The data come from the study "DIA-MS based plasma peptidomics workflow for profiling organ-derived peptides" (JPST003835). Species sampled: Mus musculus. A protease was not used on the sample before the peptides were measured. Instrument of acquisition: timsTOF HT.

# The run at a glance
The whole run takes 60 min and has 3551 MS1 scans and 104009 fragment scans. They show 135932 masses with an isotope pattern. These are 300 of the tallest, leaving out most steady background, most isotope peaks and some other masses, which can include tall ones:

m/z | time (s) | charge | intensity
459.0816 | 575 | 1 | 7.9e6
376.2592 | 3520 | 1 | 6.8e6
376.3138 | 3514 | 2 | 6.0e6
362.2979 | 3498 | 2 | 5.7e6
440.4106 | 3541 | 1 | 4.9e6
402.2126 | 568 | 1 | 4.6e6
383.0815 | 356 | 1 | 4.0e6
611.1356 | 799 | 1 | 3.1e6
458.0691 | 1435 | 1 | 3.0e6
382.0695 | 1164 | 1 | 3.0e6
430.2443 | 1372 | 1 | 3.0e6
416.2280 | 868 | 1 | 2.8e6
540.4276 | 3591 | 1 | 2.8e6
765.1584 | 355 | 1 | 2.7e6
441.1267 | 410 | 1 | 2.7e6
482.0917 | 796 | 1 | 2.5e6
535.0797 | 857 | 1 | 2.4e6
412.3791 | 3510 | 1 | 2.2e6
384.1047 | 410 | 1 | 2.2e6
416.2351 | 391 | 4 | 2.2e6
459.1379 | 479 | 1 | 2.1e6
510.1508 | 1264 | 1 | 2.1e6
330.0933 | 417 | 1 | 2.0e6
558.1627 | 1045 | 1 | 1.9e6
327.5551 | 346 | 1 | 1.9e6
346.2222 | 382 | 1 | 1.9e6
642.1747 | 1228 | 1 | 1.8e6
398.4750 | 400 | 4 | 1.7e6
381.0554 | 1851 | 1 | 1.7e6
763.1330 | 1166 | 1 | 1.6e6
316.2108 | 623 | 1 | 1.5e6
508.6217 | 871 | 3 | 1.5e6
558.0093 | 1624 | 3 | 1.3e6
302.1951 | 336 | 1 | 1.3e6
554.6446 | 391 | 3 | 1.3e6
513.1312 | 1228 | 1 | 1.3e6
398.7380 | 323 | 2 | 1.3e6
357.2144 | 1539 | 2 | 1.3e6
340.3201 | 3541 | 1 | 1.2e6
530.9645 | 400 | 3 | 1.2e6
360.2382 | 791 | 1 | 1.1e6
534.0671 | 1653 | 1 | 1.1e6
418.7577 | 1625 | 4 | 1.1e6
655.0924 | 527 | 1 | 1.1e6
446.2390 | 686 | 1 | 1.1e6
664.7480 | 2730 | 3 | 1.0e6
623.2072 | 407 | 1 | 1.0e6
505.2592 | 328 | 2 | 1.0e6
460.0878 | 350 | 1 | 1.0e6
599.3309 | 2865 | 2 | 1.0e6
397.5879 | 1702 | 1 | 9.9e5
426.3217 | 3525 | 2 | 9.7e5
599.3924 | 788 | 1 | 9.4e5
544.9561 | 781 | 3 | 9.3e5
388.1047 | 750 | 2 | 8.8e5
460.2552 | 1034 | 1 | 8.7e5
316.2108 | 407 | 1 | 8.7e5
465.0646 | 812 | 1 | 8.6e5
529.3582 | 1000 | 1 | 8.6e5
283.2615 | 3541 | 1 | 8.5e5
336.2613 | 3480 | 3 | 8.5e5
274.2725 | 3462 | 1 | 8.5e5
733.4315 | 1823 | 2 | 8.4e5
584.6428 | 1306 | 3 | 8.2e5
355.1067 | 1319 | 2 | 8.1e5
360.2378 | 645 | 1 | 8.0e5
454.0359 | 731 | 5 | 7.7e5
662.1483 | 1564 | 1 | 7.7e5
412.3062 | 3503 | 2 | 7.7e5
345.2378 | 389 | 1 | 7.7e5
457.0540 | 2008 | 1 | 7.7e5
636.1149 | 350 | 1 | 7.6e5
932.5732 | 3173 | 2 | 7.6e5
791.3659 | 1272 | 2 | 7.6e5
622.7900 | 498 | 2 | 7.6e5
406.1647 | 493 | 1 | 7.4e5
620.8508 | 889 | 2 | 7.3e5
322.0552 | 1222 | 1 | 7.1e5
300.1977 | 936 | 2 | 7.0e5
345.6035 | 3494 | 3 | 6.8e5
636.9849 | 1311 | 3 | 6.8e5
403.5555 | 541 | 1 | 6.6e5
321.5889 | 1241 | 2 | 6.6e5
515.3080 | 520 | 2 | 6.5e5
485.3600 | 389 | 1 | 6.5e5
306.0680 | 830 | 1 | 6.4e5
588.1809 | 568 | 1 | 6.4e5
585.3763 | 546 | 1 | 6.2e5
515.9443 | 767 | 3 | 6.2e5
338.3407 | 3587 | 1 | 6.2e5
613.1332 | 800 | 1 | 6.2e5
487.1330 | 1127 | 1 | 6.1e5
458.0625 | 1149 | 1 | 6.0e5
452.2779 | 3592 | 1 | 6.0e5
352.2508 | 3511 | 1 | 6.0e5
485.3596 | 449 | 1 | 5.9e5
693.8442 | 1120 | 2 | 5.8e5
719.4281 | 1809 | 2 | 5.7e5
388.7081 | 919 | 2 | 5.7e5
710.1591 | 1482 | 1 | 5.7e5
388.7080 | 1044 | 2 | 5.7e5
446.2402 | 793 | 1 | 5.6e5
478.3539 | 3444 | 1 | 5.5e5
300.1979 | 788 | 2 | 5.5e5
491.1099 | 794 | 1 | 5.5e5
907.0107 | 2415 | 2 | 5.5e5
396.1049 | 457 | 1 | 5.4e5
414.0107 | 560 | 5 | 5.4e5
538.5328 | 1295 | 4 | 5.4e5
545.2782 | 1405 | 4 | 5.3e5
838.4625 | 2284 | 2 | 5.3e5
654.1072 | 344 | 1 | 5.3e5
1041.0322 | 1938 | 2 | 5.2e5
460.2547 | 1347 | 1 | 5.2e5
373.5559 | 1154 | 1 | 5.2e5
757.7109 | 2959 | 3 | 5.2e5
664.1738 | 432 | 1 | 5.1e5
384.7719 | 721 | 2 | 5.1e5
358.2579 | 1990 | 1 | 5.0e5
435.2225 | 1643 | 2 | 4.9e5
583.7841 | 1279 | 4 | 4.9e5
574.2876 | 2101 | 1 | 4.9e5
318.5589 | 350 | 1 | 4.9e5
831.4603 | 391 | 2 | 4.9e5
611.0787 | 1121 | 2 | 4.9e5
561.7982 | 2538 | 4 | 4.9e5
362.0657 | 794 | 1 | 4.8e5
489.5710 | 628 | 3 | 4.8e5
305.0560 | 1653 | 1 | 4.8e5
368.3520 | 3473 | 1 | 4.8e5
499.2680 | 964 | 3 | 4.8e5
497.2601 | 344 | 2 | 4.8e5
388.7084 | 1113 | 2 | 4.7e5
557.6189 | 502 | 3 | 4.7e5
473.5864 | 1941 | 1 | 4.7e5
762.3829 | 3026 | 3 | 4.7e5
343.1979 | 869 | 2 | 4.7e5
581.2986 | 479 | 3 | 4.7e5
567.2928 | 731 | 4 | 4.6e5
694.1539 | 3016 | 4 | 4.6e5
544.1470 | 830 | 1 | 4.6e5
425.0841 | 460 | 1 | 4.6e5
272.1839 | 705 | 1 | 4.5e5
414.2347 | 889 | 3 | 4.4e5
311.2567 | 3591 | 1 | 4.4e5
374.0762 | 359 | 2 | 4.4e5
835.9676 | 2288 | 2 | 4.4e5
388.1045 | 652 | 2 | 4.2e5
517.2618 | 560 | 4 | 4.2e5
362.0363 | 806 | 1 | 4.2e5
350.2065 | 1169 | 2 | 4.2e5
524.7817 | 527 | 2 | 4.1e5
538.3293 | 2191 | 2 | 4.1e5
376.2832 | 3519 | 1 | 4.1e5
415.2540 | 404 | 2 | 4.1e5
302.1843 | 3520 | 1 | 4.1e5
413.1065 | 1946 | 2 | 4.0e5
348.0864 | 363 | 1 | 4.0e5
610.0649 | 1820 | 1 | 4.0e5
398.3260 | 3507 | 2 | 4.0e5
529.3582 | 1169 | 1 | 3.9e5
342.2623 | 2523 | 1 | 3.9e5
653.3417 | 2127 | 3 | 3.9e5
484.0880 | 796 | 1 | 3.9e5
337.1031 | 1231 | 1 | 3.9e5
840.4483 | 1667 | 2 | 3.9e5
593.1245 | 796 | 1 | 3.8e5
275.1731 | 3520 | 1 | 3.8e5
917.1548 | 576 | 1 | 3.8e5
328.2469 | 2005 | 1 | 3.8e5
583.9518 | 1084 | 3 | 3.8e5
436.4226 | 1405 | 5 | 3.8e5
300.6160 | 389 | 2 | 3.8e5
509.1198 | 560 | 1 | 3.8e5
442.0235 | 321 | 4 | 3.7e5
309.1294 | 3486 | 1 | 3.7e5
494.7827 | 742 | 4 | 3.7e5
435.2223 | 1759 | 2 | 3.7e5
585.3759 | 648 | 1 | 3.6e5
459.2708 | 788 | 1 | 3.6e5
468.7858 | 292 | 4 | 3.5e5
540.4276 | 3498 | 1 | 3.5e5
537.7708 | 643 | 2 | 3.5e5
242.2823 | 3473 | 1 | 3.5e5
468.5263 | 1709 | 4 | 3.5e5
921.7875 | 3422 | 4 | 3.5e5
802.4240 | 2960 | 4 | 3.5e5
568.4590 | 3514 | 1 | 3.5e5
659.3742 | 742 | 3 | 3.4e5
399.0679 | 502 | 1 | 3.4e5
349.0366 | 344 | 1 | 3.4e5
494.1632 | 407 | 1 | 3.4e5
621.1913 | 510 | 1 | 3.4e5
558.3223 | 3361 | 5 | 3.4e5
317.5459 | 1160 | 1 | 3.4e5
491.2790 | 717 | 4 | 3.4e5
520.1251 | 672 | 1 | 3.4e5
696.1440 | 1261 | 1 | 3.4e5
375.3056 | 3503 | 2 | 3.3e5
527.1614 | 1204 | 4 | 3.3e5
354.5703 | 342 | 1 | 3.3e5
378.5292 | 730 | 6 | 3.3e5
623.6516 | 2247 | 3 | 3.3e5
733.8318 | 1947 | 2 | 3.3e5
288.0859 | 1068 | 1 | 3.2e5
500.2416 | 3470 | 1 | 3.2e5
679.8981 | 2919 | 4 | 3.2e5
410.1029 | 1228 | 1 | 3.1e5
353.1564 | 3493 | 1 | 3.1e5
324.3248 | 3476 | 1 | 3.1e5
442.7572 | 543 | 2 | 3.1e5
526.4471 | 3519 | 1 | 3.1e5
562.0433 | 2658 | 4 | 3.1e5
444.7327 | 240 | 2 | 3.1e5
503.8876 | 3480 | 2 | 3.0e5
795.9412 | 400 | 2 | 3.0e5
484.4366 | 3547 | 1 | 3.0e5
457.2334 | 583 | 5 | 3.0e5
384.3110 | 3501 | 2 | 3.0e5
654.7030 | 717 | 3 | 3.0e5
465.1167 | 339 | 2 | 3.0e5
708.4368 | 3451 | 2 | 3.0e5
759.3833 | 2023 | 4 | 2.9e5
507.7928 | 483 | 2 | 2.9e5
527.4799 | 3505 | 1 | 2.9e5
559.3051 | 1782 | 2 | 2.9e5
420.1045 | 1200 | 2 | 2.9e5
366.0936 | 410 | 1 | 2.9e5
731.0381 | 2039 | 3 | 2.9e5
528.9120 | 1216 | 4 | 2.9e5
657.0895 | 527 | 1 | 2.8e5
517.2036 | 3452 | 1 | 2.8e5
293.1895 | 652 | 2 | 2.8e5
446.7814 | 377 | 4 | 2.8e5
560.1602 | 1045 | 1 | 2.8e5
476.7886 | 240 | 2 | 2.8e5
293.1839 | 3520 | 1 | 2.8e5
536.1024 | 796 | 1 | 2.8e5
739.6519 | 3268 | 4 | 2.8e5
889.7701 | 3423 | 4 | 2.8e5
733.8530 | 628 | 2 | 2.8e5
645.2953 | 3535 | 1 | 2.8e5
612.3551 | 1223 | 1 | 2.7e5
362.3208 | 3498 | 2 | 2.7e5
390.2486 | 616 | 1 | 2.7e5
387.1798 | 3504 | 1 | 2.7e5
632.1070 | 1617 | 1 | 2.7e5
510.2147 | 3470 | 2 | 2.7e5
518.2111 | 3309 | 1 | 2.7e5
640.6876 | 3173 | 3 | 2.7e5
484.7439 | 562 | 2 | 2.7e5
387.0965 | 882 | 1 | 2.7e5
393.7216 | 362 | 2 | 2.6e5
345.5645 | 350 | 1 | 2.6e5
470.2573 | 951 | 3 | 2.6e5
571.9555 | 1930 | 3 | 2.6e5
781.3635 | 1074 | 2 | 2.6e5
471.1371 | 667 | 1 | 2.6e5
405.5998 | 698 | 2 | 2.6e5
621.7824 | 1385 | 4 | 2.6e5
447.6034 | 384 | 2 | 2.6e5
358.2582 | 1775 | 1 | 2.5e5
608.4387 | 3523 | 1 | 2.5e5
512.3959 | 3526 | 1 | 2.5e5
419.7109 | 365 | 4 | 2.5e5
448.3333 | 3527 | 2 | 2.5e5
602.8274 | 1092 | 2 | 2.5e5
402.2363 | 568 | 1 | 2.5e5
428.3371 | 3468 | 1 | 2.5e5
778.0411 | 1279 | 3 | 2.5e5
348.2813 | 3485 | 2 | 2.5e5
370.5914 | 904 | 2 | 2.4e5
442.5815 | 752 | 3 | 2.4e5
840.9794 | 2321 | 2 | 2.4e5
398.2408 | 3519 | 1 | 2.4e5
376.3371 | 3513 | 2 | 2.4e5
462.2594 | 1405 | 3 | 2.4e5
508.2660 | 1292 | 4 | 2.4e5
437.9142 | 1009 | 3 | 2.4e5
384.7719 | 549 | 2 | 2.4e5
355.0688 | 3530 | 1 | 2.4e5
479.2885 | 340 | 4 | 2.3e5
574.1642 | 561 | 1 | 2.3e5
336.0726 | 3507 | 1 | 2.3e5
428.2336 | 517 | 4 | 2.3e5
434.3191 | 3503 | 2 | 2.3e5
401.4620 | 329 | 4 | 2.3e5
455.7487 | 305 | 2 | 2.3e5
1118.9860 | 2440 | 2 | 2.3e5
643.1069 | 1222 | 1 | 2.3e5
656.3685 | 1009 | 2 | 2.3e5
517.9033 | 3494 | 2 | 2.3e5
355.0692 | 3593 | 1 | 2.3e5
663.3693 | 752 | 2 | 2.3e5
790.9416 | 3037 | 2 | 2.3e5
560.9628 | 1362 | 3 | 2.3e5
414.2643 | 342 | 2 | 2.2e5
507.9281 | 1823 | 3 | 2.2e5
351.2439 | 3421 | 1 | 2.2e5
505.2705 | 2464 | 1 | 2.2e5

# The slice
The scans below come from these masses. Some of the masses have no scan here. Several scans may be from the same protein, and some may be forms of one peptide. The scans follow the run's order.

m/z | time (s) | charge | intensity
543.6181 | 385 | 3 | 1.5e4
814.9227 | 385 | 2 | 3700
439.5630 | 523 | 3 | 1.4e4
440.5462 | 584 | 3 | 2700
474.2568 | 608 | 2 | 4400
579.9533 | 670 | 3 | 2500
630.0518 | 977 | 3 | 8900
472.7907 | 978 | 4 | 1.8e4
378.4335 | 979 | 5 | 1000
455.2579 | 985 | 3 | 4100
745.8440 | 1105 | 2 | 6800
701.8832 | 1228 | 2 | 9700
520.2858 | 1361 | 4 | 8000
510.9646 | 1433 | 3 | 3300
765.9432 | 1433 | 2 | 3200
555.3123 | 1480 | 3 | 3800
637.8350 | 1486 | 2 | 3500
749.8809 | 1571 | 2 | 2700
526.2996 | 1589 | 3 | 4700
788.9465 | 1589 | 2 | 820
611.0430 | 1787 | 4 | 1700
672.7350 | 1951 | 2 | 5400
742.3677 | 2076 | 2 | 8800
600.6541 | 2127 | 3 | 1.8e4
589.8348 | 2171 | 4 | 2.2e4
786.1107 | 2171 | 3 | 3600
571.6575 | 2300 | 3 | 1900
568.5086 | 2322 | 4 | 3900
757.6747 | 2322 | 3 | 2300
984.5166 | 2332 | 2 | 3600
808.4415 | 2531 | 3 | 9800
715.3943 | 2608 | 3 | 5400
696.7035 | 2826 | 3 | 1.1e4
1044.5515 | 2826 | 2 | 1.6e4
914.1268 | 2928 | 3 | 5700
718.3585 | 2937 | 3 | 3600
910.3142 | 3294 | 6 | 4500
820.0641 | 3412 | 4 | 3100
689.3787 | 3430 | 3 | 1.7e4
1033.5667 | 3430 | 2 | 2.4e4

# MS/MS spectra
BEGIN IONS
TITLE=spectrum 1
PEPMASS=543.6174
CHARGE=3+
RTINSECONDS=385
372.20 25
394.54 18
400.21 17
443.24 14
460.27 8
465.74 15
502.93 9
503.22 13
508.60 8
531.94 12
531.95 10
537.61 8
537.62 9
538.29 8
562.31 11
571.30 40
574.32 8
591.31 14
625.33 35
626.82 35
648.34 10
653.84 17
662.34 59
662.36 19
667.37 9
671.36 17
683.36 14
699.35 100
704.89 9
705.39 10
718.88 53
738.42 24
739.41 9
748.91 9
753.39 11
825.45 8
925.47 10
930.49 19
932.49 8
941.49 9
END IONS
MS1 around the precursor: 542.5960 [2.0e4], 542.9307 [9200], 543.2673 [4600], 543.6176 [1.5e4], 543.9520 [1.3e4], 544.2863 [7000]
Leading candidate: RSQAQQPQKEAALSS 99%
Source protein: Protein LSM12 (Lsm12, Q9D0R8)
Peak assignments:
y7 705.39
y9 930.49
y9(2+) 465.74
b3 372.20
b4 443.24
b5 571.30
b6 699.35
b10(2+) 591.31
b11(2+) 626.82
b12(2+) 662.34
b13(2+) 718.88
b12-17(2+) 653.84
b14-18(2+) 753.39
a6 671.36
p-18(3+) 537.62
internal-PQKEAA 625.33

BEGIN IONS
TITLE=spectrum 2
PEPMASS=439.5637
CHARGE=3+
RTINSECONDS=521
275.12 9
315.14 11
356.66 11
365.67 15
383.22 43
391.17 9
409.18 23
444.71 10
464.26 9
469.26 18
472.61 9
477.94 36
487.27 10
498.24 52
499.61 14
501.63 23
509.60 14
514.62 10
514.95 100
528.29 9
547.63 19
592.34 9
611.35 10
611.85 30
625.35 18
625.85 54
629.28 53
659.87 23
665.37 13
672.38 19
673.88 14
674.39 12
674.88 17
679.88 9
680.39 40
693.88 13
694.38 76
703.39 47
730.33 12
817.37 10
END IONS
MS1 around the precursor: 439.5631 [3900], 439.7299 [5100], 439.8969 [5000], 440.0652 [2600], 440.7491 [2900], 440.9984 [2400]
Leading candidate: SVLLSSTFVYNS 75%
Source protein: Guanylate-binding protein 4 (Gbp4, A4UUI3), if the peptide is right
Peak assignments:
y5 629.28
y6 730.33
y7 817.37

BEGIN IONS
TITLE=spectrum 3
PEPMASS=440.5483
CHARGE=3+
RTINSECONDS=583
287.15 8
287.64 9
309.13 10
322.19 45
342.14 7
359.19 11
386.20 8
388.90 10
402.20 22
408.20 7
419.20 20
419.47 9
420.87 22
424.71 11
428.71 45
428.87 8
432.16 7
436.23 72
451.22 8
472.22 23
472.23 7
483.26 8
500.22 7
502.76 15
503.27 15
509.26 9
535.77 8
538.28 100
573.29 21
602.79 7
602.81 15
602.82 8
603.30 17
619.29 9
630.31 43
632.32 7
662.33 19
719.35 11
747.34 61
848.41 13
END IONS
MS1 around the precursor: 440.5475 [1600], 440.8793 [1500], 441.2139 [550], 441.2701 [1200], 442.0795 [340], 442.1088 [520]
Leading candidate: DEARFAGHNFR 99%
Source protein: Gamma-enolase (Eno2, P17183)
Peak assignments:
y2 322.19
y3 436.23
y4 573.29
y4(2+) 287.15
y5 630.31
y7 848.41
y7(2+) 424.71
y8(2+) 502.76
y9(2+) 538.28
y9(3+) 359.19
y10(2+) 602.81
y10(3+) 402.20
b4 472.22
b5 619.29
b7 747.34
y3-17 419.20
a7 719.35
y10(2+)+i 603.30

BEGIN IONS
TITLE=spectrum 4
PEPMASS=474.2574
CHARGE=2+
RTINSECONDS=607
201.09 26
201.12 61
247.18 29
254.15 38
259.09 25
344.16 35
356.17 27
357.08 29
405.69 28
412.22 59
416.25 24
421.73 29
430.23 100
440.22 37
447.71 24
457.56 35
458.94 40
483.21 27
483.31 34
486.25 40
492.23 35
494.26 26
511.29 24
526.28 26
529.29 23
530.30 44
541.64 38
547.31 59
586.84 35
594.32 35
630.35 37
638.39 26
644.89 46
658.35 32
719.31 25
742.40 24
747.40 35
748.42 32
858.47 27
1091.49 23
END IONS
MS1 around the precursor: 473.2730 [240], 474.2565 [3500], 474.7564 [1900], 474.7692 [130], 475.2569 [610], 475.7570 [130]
Leading candidate: SLTQVTDLA 85%; alternatively SLAEKTVEA 5%
Peak assignments under the best match:
y7 747.40
b4 430.23
b5 529.29
b6 630.35
b8 858.47
b4-18 412.22
b5-18 511.29

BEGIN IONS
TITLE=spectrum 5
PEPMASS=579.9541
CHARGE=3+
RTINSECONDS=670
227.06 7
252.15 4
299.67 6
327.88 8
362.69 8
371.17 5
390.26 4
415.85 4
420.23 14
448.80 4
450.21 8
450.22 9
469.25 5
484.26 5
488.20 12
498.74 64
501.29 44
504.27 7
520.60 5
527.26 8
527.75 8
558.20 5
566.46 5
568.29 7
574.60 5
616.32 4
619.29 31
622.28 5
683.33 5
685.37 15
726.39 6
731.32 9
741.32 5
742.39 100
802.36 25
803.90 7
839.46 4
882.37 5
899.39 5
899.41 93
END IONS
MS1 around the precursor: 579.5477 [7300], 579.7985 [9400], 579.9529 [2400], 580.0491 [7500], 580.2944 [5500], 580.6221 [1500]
Leading candidate: KMLQPSGPPADKPEEN 99%
Source protein: Splicing factor 3B subunit 5 (Sf3b5, Q923D4)
Peak assignments:
y4 488.20
y6 731.32
y7 802.36
y8 899.41
y8(2+) 450.21
y9(2+) 498.74
y12(2+) 619.29
y13(2+) 683.33
b4 501.29
b5(2+) 299.67
b6 685.37
b7 742.39
b8 839.46
b8(2+) 420.23
b10(2+) 504.27
y8-17 882.37
b4-17 484.26
b7-18(2+) 362.69

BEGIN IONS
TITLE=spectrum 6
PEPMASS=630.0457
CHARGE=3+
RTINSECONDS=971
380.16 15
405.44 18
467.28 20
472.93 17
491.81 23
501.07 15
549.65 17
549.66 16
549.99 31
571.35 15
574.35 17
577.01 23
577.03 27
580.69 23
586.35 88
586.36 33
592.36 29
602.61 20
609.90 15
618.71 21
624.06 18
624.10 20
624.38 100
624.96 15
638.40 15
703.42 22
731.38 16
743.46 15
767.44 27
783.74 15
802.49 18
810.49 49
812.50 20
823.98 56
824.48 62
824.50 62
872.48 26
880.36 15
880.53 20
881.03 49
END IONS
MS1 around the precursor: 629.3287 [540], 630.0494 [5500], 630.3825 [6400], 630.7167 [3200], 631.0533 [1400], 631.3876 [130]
Leading candidate: KILEEKKLSRLPPSHL 85%
Source protein: D-amino-acid oxidase (Dao, P18894)
Peak assignments:
y10(2+) 574.35
y11(2+) 638.40
y13(2+) 767.44
y14(2+) 823.98
y14(3+) 549.66
y15(2+) 880.53
b8(2+) 491.81
b14(2+) 810.49
b4-17 467.28
p-17(3+) 624.38
y14(2+)+i 824.48

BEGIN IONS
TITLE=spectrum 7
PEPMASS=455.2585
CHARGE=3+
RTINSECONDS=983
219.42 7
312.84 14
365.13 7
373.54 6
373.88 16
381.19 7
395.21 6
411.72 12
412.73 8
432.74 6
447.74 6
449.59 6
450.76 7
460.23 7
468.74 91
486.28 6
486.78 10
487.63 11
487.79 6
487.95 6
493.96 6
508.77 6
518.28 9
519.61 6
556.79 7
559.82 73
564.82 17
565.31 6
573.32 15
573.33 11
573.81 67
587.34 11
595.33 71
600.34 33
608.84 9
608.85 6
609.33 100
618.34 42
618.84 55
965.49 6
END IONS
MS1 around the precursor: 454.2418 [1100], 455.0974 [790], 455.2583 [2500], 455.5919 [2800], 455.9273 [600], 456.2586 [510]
Leading candidate: FAGRSFRNPLAK 99%
Source protein: Alpha-enolase (Eno1, P17182)
Peak assignments:
y10(2+) 573.33
y11(2+) 608.85
b7(2+) 411.72
b8(2+) 468.74
b10(2+) 573.81
b11(2+) 609.33
y10-17(2+) 564.82
b8-17(2+) 460.23
b11-18(2+) 600.34
p-17(3+) 449.59

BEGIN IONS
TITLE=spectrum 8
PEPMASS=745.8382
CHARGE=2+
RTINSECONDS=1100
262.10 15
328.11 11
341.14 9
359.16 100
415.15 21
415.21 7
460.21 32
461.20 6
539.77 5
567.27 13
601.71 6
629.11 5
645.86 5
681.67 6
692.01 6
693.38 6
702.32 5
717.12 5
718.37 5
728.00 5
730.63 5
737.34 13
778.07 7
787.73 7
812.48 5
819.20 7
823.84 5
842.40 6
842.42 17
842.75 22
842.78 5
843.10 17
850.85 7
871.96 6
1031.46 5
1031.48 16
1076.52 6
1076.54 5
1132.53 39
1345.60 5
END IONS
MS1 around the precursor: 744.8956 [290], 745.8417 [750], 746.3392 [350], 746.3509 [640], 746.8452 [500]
Leading candidate: SPDDPSRYITPDQ 90%
Source protein: Alpha-enolase (Eno1, P17182)
Peak assignments:
y2 262.10
y3 359.16
y4 460.21
y9 1076.54
y12(2+) 702.32
b4 415.15
b9 1031.48
b10 1132.53
y3-18 341.14
p-17(2+) 737.34
internal-PDD 328.11

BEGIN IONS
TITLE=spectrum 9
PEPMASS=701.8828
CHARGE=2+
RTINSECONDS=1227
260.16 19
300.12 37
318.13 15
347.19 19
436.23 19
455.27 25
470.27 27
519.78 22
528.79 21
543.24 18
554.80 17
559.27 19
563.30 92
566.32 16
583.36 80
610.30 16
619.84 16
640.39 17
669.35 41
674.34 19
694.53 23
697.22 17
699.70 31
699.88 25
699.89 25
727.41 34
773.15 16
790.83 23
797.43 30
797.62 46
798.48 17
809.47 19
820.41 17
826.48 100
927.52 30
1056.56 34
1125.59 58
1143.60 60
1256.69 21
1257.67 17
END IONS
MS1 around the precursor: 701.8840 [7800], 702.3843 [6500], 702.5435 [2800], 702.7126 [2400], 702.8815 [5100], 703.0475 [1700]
Leading candidate: KVNQIGSVTESLQ 85%; alternatively KVNQIGSVTESIQ 15%
Source protein: Alpha-enolase (Eno1, P17182) (or a close relative)
Peak assignments under the best match:
y2 260.16
y3 347.19
y8 820.41
b4 470.27
b5 583.36
b6 640.39
b7 727.41
b8 826.48
b9 927.52
b10 1056.56
b10(2+) 528.79
b11 1143.60
b12 1256.69
y5-18 559.27
b5-17 566.32
b9-18(2+) 455.27
b10-18(2+) 519.78
b11-18 1125.59
b11-18(2+) 563.30
b12-18(2+) 619.84
internal-TES-18 300.12
internal-TES 318.13

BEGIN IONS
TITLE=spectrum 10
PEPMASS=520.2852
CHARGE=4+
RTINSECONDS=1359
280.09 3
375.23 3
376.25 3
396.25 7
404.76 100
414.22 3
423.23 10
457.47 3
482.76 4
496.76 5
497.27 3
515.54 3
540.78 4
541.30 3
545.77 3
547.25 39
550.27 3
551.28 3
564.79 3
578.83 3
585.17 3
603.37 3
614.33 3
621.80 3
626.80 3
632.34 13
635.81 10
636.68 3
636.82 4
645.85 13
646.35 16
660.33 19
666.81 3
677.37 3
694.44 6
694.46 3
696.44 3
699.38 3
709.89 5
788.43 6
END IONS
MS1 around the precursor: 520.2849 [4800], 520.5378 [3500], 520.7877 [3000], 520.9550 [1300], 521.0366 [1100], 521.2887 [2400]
Leading candidate: SSRSEIKGFYDPPRRLLG 90%
Source protein: Heterogeneous nuclear ribonucleoprotein H3 (Hnrnph3, D3Z3N4)
Peak assignments:
y7(2+) 404.76
y11(2+) 645.85
y12(2+) 709.89
b5 547.25
b6 660.33
b7 788.43
b8(2+) 423.23
b9(2+) 496.76
b11(2+) 635.81
y6-17 694.44
y7-17(2+) 396.25
b8-18(2+) 414.22
b11-18(2+) 626.80
a6 632.34
y11(2+)+i 646.35

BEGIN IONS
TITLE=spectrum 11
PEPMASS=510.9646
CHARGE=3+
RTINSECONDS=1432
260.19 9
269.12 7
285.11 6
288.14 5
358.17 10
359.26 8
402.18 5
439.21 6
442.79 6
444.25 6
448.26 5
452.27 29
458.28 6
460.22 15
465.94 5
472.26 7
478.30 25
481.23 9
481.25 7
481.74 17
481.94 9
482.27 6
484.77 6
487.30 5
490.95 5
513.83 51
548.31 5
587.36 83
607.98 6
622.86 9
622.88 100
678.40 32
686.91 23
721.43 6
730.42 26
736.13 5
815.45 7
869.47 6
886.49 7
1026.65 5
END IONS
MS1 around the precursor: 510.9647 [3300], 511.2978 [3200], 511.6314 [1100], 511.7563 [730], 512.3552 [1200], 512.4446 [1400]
Leading candidate: ASQAFAAQRGLAVLK 99%
Source protein: 1-acyl-sn-glycerol-3-phosphate acyltransferase epsilon (Agpat5, Q9D1E8)
Peak assignments:
y3 359.26
y8(2+) 442.79
y9(2+) 478.30
y10 1026.65
y10(2+) 513.83
y11(2+) 587.36
y12(2+) 622.88
y13(2+) 686.91
y13(3+) 458.28
y14(2+) 730.42
b4 358.17
y13-17(2+) 678.40
y14-18(2+) 721.43
b3-18 269.12

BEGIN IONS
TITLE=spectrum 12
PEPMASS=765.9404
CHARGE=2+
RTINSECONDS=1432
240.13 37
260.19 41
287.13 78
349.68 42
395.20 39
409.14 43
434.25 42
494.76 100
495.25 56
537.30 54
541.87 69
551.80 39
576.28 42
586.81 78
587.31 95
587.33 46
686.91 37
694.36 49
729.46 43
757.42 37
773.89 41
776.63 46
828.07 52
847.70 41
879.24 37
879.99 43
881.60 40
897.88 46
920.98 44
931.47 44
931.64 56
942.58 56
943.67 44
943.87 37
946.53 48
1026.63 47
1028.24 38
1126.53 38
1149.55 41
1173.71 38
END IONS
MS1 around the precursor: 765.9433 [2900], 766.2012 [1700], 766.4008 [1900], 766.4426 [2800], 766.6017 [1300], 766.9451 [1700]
Leading candidate: ASQAFAAQRGLAVLK 99%
Source protein: 1-acyl-sn-glycerol-3-phosphate acyltransferase epsilon (Agpat5, Q9D1E8)
Peak assignments:
y2 260.19
y10 1026.63
y11 1173.71
y13(2+) 686.91
b3 287.13
b6 576.28
b9 931.47
b10(2+) 494.76
b12(2+) 586.81
p-17(2+) 757.42
b12(2+)+i 587.31

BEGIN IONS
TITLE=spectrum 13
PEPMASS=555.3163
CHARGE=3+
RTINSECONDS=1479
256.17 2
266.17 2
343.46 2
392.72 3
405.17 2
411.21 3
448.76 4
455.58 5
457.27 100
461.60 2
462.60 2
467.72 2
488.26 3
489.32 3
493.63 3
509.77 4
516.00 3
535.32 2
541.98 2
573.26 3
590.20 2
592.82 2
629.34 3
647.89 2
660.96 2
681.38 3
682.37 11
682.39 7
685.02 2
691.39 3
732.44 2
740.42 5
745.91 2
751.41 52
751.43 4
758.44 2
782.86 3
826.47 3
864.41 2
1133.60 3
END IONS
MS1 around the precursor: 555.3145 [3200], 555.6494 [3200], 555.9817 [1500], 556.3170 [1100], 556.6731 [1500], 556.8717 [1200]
Leading candidate: [+42.0106]-AGLPVRDPAVDRSLR 60%
Source protein: Cleavage stimulation factor subunit 2 (Cstf2, Q8BIQ5), if the peptide is right
Peak assignments:
y4(2+) 266.17
y8(2+) 457.27
y10(2+) 592.82
b7 751.41
b11 1133.60
y5-17 629.34
y8-17(2+) 448.76
y12-17(2+) 682.37
a3 256.17

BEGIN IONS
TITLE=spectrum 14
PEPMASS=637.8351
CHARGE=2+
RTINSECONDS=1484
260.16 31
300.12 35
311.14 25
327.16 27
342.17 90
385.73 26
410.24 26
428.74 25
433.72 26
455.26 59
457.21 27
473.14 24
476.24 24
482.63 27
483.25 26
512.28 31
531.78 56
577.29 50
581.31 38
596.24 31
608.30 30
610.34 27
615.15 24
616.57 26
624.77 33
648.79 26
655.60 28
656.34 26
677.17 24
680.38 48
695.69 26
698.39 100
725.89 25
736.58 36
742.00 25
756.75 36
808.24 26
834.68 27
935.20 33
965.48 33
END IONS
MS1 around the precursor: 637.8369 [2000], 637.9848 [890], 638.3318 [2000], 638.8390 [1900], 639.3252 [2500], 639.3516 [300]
Compared with scan 9, this peptide measures about 128.10 Da lighter. Recurring here: scan 9's y2. Moved by the same mass: that scan's b4 to 342.17 (b3 here), b5 to 455.26 (b4 here), b6 to 512.28 (b5 here), b8 to 698.39 (b7 here).
Leading candidate: VNQIGSVTESLQ 85%; alternatively VNQIGSVTESIQ 15%
Source protein: Alpha-enolase (Eno1, P17182) (or a close relative)
Peak assignments under the best match:
y2 260.16
y4 476.24
y5 577.29
b3 342.17
b4 455.26
b5 512.28
b7 698.39
b6-18 581.31
b7-18 680.38

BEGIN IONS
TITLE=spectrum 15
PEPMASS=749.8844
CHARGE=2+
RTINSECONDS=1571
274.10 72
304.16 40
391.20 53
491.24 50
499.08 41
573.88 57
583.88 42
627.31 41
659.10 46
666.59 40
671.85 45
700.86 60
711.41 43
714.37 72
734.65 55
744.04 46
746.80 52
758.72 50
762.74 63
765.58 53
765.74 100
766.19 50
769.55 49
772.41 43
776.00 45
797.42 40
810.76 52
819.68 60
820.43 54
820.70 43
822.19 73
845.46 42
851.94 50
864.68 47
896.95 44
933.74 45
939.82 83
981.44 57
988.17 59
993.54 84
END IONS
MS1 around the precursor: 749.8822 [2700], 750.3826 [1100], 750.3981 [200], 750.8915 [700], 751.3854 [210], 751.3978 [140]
Leading candidate: AVGDTKPQPVDSWV 90%
Source protein: Splicing regulator ARVCF (Arvcf, P98203)
Peak assignments:
y2 304.16
y3 391.20
y13(2+) 714.37
b8 797.42
b10 993.54
y11-18(2+) 627.31

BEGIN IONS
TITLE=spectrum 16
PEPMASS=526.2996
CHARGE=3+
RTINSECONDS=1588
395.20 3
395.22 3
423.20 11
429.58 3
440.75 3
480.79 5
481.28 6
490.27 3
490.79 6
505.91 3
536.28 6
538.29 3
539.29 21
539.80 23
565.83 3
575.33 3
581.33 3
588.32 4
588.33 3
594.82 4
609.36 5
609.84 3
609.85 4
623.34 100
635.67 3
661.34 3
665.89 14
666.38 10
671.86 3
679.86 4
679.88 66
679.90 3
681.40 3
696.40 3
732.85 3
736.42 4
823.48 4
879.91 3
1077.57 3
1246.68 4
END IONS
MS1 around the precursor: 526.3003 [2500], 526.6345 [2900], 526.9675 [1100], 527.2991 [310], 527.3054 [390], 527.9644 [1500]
Leading candidate: AVDHINSRIAPALIS 90%
Source protein: Gamma-enolase (Eno2, P17183)
Peak assignments:
b4 423.20
b5 536.28
b10 1077.57
b10(2+) 539.29
b12(2+) 623.34
b13(2+) 679.88
b14(2+) 736.42
b10(2+)+i 539.80

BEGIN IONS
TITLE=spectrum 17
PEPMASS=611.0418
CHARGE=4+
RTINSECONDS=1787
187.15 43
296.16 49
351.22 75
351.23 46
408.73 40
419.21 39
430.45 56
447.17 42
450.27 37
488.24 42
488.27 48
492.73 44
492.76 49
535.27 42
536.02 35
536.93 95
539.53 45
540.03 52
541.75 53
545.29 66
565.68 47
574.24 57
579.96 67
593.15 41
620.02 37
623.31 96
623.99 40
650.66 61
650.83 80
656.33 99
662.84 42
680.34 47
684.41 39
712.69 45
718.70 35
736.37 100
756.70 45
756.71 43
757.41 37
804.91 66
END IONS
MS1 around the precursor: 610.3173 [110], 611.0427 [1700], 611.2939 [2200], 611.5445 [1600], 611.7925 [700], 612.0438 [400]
Leading candidate: [+42.0106]-MDWVMKHNGPNDASDGTVRLR 90%
Source protein: Heterogeneous nuclear ribonucleoprotein H3 (Hnrnph3, D3Z3N4)
Peak assignments:
y6(2+) 351.22
y7(2+) 408.73
y10(2+) 545.29
y12(2+) 650.83
y14(2+) 736.37
y15(2+) 804.91
y15(3+) 536.93
y17(3+) 623.31
y18(3+) 656.33
y20(3+) 756.70
b4 574.24
y6-17 684.41
a3 447.17

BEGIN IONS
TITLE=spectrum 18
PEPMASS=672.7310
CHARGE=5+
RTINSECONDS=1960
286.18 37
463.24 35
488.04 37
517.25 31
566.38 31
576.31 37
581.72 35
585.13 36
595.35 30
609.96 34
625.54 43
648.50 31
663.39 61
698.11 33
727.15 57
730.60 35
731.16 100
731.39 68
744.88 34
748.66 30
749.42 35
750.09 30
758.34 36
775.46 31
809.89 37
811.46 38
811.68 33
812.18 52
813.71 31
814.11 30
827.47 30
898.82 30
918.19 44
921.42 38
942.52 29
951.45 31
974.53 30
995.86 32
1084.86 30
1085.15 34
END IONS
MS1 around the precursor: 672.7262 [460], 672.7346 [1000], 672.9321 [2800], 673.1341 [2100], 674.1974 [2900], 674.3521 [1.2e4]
Leading candidate: none found

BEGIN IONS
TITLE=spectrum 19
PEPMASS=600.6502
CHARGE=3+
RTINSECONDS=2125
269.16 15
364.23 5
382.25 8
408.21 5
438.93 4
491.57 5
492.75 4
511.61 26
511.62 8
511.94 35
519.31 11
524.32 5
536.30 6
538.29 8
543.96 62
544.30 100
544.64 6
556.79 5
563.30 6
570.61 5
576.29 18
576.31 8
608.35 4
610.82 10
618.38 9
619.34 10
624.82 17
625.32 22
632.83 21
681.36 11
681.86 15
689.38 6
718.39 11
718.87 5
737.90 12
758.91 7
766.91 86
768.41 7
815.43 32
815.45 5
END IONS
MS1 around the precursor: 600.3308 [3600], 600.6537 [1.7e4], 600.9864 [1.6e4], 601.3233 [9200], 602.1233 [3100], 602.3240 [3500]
Leading candidate: [+42.0106]-GAPPGYRPSAWVHLLH 99%
Source protein: Protein tweety homolog 1 (Ttyh1, Q9D3A9)
Peak assignments:
y2 269.16
y3 382.25
y4 519.31
y5 618.38
y10(2+) 608.35
y12(2+) 718.39
y13(2+) 766.91
y13(3+) 511.61
y14(2+) 815.43
y14(3+) 543.96
y11-17(2+) 681.36
internal-WVHL 536.30
y13(3+)+i 511.94
y14(3+)+i 544.30

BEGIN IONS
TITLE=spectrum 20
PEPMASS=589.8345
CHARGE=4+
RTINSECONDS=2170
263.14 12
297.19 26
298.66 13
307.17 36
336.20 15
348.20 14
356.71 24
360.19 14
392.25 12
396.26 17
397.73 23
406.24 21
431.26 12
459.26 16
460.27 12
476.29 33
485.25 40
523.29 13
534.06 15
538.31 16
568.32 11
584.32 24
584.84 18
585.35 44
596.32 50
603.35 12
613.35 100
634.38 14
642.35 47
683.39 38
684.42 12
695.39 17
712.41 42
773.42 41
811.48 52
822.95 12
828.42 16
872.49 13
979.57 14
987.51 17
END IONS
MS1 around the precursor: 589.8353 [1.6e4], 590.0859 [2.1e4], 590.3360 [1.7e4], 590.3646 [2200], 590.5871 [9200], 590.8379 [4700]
Leading candidate: KTFVHVVPAKPEGTFKLVDML 90%
Source protein: Large ribosomal subunit protein bL27m (Mrpl27, Q99N92)
Peak assignments:
y2 263.14
y14(2+) 773.42
y15(2+) 822.95
y16(2+) 872.49
b4 476.29
b5 613.35
b5(2+) 307.17
b6 712.41
b6(2+) 356.71
b7 811.48
b7(2+) 406.24
b9 979.57
b3-17 360.19
b4-17 459.26
b5-17 596.32
b5-17(2+) 298.66
b6-17 695.39
b6-17(2+) 348.20
b7-17(2+) 397.73
a5 585.35
a6 684.42
internal-PAK 297.19
internal-VHV 336.20
internal-VPAK 396.26
internal-TFVH 485.25
internal-PAKPE 523.29

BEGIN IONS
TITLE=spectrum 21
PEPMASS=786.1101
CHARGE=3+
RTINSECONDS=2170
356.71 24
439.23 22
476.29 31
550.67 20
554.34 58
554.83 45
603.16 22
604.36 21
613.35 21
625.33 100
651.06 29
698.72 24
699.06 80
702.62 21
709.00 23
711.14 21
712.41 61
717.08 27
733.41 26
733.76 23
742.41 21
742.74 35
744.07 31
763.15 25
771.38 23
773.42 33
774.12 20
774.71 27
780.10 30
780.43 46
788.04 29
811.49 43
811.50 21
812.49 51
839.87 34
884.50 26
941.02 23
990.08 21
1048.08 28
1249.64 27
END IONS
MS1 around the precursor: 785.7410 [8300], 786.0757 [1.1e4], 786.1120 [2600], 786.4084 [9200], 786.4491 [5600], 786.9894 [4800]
Same neutral mass as scan 20, in a different charge state and at about the same time. Shared peaks include that scan's b4, b5, b6, b6(2+), b7 and y14(2+).
Leading candidate: KTFVHVVPAKPEGTFKLVDML 90%
Source protein: Large ribosomal subunit protein bL27m (Mrpl27, Q99N92)
Peak assignments:
y11 1249.64
y11(2+) 625.33
y14(2+) 773.42
y17(2+) 941.02
b4 476.29
b5 613.35
b6 712.41
b6(2+) 356.71
b7 811.49
b10(2+) 554.34
b18(2+) 990.08
p-18(3+) 780.10
p-17(3+) 780.43

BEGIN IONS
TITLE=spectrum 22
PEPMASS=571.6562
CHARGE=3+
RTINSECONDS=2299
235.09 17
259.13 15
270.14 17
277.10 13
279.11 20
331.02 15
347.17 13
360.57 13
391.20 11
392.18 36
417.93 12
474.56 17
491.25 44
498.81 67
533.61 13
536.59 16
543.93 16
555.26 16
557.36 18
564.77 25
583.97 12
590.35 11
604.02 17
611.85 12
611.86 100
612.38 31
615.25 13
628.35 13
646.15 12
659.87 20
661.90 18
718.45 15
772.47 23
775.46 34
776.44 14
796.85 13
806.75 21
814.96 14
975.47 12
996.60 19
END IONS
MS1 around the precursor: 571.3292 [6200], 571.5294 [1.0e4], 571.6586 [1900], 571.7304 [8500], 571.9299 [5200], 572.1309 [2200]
Leading candidate: YDLVPEPKIIDAALR 90%
Source protein: Cytochrome c oxidase subunit 5A, mitochondrial (Cox5a, P12787)
Peak assignments:
y9 996.60
y9(2+) 498.81
y11(2+) 611.86
y14(2+) 775.46
b3 392.18
b4 491.25

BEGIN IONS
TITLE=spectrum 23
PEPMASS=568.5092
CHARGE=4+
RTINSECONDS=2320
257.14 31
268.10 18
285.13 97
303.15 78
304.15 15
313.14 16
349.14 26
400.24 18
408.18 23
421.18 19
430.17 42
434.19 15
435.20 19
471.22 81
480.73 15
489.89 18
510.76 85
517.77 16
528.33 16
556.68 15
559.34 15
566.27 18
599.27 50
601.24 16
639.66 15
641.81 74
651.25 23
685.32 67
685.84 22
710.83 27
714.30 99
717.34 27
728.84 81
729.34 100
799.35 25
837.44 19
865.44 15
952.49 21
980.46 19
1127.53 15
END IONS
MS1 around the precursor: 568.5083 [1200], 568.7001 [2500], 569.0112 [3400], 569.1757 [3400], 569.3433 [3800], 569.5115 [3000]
Leading candidate: FHWQDTSSFDFRPSVMFH 99%
Source protein: Platelet-activating factor acetylhydrolase (Pla2g7, Q60963)
Peak assignments:
y2 303.15
y3 434.19
y6 717.34
y8(2+) 510.76
y10(2+) 641.81
y11(2+) 685.32
y12(2+) 728.84
b2 285.13
b3 471.22
b4 599.27
b5 714.30
b6(2+) 408.18
b5-17(2+) 349.14
a2 257.14
internal-WQD 430.17
internal-FDFR 566.27
y12(2+)+i 729.34

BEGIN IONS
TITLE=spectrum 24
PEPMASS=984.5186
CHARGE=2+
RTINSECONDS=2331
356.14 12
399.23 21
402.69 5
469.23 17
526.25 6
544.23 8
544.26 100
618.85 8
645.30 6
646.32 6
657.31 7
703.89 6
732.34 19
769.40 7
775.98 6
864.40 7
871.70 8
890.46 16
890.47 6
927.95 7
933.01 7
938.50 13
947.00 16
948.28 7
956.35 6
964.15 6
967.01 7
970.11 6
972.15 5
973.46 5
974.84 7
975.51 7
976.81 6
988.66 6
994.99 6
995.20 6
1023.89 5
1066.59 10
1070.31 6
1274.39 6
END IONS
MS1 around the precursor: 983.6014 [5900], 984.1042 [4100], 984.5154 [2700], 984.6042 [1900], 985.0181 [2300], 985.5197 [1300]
Leading candidate: ELRPTLNELGISTPEELG 90%
Source protein: Cytochrome c oxidase subunit 5A, mitochondrial (Cox5a, P12787)
Peak assignments:
y5 544.26
y6 645.30
y7 732.34
b3 399.23
b9 1066.59
b11(2+) 618.85
b16(2+) 890.46
b17(2+) 947.00
y5-18 526.25
b13-18(2+) 703.89
b17-17(2+) 938.50
p-18(2+) 975.51
internal-PEE 356.14
internal-PEEL 469.23

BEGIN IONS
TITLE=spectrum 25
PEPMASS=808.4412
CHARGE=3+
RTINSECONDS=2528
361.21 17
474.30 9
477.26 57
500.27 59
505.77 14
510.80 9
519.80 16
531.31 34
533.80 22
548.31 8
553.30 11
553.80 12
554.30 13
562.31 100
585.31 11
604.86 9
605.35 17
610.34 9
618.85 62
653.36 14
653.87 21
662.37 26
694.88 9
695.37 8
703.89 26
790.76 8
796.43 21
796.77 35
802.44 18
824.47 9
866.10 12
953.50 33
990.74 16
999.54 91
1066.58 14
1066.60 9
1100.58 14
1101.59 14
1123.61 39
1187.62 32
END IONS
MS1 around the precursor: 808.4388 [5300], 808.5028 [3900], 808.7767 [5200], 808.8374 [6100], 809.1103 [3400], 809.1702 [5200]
Relative to scan 24, this peptide measures about 455.28 Da heavier. Recurring here: scan 24's b9 and b11(2+). Shifted by that mass: that scan's y5 to 999.54 (y9 here), y6 to 1100.58 (y10 here), y7 to 1187.62 (y11 here).
Leading candidate: ELRPTLNELGISTPEELGLDKV 90%
Source protein: Cytochrome c oxidase subunit 5A, mitochondrial (Cox5a, P12787)
Peak assignments:
y3 361.21
y4 474.30
y5 531.31
y9 999.54
y9(2+) 500.27
y10 1100.58
y11 1187.62
b8 953.50
b8(2+) 477.26
b9 1066.58
b9(2+) 533.80
b10 1123.61
b10(2+) 562.31
b11(2+) 618.85
b12(2+) 662.37
y11-18(2+) 585.31
b10-18(2+) 553.30
b10-17(2+) 553.80
b11-17(2+) 610.34
b12-18(2+) 653.36
b13-18(2+) 703.89
p-18(3+) 802.44
b10-17(2+)+i 554.30
b12-18(2+)+i 653.87
y10+i 1101.59

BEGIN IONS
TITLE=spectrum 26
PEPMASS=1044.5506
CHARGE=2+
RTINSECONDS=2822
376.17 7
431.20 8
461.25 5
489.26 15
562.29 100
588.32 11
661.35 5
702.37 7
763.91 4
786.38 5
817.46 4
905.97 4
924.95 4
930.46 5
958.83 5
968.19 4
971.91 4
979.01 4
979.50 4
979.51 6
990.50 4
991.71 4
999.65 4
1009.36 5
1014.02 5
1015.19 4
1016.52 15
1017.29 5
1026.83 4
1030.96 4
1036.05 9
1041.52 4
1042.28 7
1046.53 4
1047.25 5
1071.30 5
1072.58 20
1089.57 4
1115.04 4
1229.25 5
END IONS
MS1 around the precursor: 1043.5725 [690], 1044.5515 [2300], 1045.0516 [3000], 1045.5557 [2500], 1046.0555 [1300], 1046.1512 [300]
Leading candidate: PMFIVNTNVPRASVPEGFL 90%
Source protein: Macrophage migration inhibitory factor (Mif, P34884)
Peak assignments:
y5 562.29
y6 661.35
y10 1072.58
b3 376.17
b4 489.26
b5 588.32
b6 702.37
b9 1016.52
b14(2+) 763.91
b18(2+) 979.01
b7-17 786.38
p-17(2+) 1036.05
b18(2+)+i 979.51

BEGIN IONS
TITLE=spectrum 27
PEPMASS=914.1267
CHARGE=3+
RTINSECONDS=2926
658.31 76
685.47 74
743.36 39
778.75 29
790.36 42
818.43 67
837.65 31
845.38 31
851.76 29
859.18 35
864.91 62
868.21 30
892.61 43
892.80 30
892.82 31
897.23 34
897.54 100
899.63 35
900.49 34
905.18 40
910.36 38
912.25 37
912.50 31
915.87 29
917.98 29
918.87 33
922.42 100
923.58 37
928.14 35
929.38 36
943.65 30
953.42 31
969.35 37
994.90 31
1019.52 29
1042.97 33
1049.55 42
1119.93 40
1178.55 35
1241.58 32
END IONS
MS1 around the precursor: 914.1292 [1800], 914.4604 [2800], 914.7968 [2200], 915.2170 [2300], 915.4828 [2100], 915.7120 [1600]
Leading candidate: [+42.0106]-MDSGRDFLTLHGLQDDPDLQALLK 90%
Source protein: 1-phosphatidylinositol 4,5-bisphosphate phosphodiesterase delta-1 (Plcd1, Q8R3B1)
Peak assignments:
y6 685.47
y8 897.54
b10 1178.55
b11(2+) 658.31
b13(2+) 743.36
b15(2+) 864.91
b16(2+) 922.42

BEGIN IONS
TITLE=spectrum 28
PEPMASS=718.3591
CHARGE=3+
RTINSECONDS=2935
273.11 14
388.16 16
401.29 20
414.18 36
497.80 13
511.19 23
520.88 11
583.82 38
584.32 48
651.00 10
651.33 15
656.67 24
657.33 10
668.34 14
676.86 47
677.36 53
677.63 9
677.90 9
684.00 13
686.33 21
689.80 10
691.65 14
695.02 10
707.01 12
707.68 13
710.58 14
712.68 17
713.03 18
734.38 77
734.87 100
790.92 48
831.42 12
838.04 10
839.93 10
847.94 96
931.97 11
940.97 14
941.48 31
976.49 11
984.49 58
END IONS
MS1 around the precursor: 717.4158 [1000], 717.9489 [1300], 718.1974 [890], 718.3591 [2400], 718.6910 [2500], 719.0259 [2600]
Leading candidate: ANSWNLDWGDNGFFKILR 99%
Source protein: Cathepsin B (Ctsb, P10605)
Peak assignments:
y3 401.29
y8(2+) 497.80
y10(2+) 583.82
y11(2+) 676.86
y12(2+) 734.38
y13(2+) 790.92
y14(2+) 847.94
y15(2+) 940.97
y16(2+) 984.49
y16(3+) 656.67
b3 273.11
b6 686.33
y11-17(2+) 668.34
y15-18(2+) 931.97
p-17(3+) 712.68
internal-NSW 388.16
y10(2+)+i 584.32
y11(2+)+i 677.36
y12(2+)+i 734.87
y15(2+)+i 941.48

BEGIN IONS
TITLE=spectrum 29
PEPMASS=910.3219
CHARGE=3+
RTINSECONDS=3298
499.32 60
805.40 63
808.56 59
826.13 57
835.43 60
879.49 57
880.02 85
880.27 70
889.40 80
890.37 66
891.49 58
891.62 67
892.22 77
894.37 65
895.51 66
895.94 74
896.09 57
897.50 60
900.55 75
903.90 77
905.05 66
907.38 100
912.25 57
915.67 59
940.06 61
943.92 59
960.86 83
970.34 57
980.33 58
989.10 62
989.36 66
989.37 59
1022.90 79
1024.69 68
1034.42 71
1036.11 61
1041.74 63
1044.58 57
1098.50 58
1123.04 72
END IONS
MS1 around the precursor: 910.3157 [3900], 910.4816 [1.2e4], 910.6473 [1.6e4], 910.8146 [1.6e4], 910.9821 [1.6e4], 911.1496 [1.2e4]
Leading candidate: no reliable match

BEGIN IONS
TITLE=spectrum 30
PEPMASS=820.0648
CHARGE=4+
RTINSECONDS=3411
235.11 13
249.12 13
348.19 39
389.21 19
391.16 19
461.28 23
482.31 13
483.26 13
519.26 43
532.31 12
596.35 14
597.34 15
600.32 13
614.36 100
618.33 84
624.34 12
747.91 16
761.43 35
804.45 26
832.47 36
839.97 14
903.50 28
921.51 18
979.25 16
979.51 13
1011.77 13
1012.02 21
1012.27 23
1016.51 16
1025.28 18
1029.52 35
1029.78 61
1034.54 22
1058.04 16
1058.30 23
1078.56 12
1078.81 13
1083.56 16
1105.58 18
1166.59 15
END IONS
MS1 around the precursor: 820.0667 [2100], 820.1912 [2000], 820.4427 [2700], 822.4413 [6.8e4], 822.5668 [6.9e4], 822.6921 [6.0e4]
Leading candidate: not identified

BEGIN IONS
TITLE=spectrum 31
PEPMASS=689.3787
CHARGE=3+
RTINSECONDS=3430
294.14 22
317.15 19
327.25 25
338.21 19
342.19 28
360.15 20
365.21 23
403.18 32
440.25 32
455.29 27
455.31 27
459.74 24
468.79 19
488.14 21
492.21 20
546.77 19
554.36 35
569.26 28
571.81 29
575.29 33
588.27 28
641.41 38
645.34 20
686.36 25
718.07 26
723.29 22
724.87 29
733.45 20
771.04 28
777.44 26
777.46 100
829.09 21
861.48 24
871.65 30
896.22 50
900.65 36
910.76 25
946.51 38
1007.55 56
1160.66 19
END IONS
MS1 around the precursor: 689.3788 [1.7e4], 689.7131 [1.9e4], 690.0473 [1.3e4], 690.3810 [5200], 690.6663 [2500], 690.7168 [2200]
Leading candidate: VLLESEQFLTELTRLFQ 90%
Source protein: Signal recognition particle 14 kDa protein (Srp14, P16254)
Peak assignments:
y2 294.14
y6 777.46
y8 1007.55
b4 455.29
b8 946.51
internal-SEQF 492.21

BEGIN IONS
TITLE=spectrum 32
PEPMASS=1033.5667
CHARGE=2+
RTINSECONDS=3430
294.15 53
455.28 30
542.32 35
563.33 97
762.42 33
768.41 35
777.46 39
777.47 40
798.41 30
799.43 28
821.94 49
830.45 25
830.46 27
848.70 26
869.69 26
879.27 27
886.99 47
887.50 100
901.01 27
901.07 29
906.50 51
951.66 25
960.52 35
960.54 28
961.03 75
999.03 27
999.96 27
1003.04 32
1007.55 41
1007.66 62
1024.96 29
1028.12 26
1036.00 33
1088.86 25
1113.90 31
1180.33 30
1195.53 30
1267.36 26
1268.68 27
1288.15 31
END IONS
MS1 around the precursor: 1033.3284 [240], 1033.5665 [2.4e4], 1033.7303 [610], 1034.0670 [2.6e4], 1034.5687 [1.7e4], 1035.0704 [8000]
The same neutral mass as scan 31, at another charge and at about the same time. The peaks in common include scan 31's b4, y2, y6 and y8.
Leading candidate: VLLESEQFLTELTRLFQ 99%
Source protein: Signal recognition particle 14 kDa protein (Srp14, P16254)
Peak assignments:
y2 294.15
y4 563.33
y6 777.46
y7 906.50
y8 1007.55
b4 455.28
b5 542.32
b7 799.43
b14(2+) 830.46
b15(2+) 886.99
b16(2+) 960.52
b14-17(2+) 821.94
b16(2+)+i 961.03

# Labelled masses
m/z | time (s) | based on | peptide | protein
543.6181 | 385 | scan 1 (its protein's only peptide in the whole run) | RSQAQQPQKEAALSS | Lsm12 (rests on one peptide)
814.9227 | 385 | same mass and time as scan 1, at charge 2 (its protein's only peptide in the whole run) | RSQAQQPQKEAALSS | Lsm12 (rests on one peptide)
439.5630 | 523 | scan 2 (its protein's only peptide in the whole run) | SVLLSSTFVYNS (uncertain) | Gbp4, if the peptide is right (rests on one peptide)
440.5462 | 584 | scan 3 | DEARFAGHNFR | Eno2
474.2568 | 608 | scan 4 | SLTQVTDLA | -
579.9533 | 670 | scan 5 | KMLQPSGPPADKPEEN | Sf3b5
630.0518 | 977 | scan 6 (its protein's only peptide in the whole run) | KILEEKKLSRLPPSHL | Dao (rests on one peptide)
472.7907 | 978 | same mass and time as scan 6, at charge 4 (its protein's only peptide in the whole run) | KILEEKKLSRLPPSHL | Dao (rests on one peptide)
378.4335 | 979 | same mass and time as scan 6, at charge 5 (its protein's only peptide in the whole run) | KILEEKKLSRLPPSHL | Dao (rests on one peptide)
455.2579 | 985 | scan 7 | FAGRSFRNPLAK | Eno1
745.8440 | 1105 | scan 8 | SPDDPSRYITPDQ | Eno1
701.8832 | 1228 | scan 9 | KVNQIGSVTESLQ | Eno1 (or a close relative)
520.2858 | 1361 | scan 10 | SSRSEIKGFYDPPRRLLG | Hnrnph3
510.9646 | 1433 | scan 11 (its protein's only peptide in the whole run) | ASQAFAAQRGLAVLK | Agpat5 (rests on one peptide)
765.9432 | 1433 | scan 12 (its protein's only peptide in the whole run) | ASQAFAAQRGLAVLK | Agpat5 (rests on one peptide)
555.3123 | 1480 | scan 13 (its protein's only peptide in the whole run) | [+42.0106]-AGLPVRDPAVDRSLR (uncertain) | Cstf2, if the peptide is right (rests on one peptide)
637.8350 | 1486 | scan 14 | VNQIGSVTESLQ | Eno1 (or a close relative)
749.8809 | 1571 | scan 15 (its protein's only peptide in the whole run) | AVGDTKPQPVDSWV | Arvcf (rests on one peptide)
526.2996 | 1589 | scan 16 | AVDHINSRIAPALIS | Eno2
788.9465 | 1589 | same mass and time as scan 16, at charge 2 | AVDHINSRIAPALIS | Eno2
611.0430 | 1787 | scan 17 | [+42.0106]-MDWVMKHNGPNDASDGTVRLR | Hnrnph3
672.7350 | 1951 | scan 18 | unlabelled | -
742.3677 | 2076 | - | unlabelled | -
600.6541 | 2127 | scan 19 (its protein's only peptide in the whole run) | [+42.0106]-GAPPGYRPSAWVHLLH | Ttyh1 (rests on one peptide)
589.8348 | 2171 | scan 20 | KTFVHVVPAKPEGTFKLVDML | Mrpl27
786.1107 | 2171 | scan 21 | KTFVHVVPAKPEGTFKLVDML | Mrpl27
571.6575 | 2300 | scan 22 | YDLVPEPKIIDAALR | Cox5a
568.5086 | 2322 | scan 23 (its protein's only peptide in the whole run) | FHWQDTSSFDFRPSVMFH | Pla2g7 (rests on one peptide)
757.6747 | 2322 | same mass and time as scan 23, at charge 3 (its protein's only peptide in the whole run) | FHWQDTSSFDFRPSVMFH | Pla2g7 (rests on one peptide)
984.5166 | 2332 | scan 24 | ELRPTLNELGISTPEELG | Cox5a
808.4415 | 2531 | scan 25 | ELRPTLNELGISTPEELGLDKV | Cox5a
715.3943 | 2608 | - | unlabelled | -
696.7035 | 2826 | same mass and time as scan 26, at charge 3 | PMFIVNTNVPRASVPEGFL | Mif
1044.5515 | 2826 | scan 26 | PMFIVNTNVPRASVPEGFL | Mif
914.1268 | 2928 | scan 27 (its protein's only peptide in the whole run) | [+42.0106]-MDSGRDFLTLHGLQDDPDLQALLK | Plcd1 (rests on one peptide)
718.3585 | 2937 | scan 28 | ANSWNLDWGDNGFFKILR | Ctsb
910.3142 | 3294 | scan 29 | unlabelled | -
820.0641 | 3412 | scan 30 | unlabelled | -
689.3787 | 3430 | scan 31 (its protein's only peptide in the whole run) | VLLESEQFLTELTRLFQ | Srp14 (rests on one peptide)
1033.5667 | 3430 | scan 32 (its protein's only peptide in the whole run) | VLLESEQFLTELTRLFQ | Srp14 (rests on one peptide)

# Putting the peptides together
- Scans 3 and 16: 2 peptides of Gamma-enolase (Eno2, P17183). These scans cover residues 65-79 and 419-429 of its 434 residues.
- Scans 7, 8, 9 and 14: 4 peptides of Alpha-enolase (Eno1, P17182). These scans cover residues 263-275, 343-355 and 423-434 of its 434 residues. 2 of the peptides could also come from a close relative.
- Scans 10 and 17: 2 peptides of Heterogeneous nuclear ribonucleoprotein H3 (Hnrnph3, D3Z3N4). These scans cover residues 1-21 and 91-108 of its 346 residues.
- Scans 22, 24 and 25: 3 peptides of Cytochrome c oxidase subunit 5A, mitochondrial (Cox5a, P12787). These scans cover residues 76-90 and 125-146 of its 146 residues.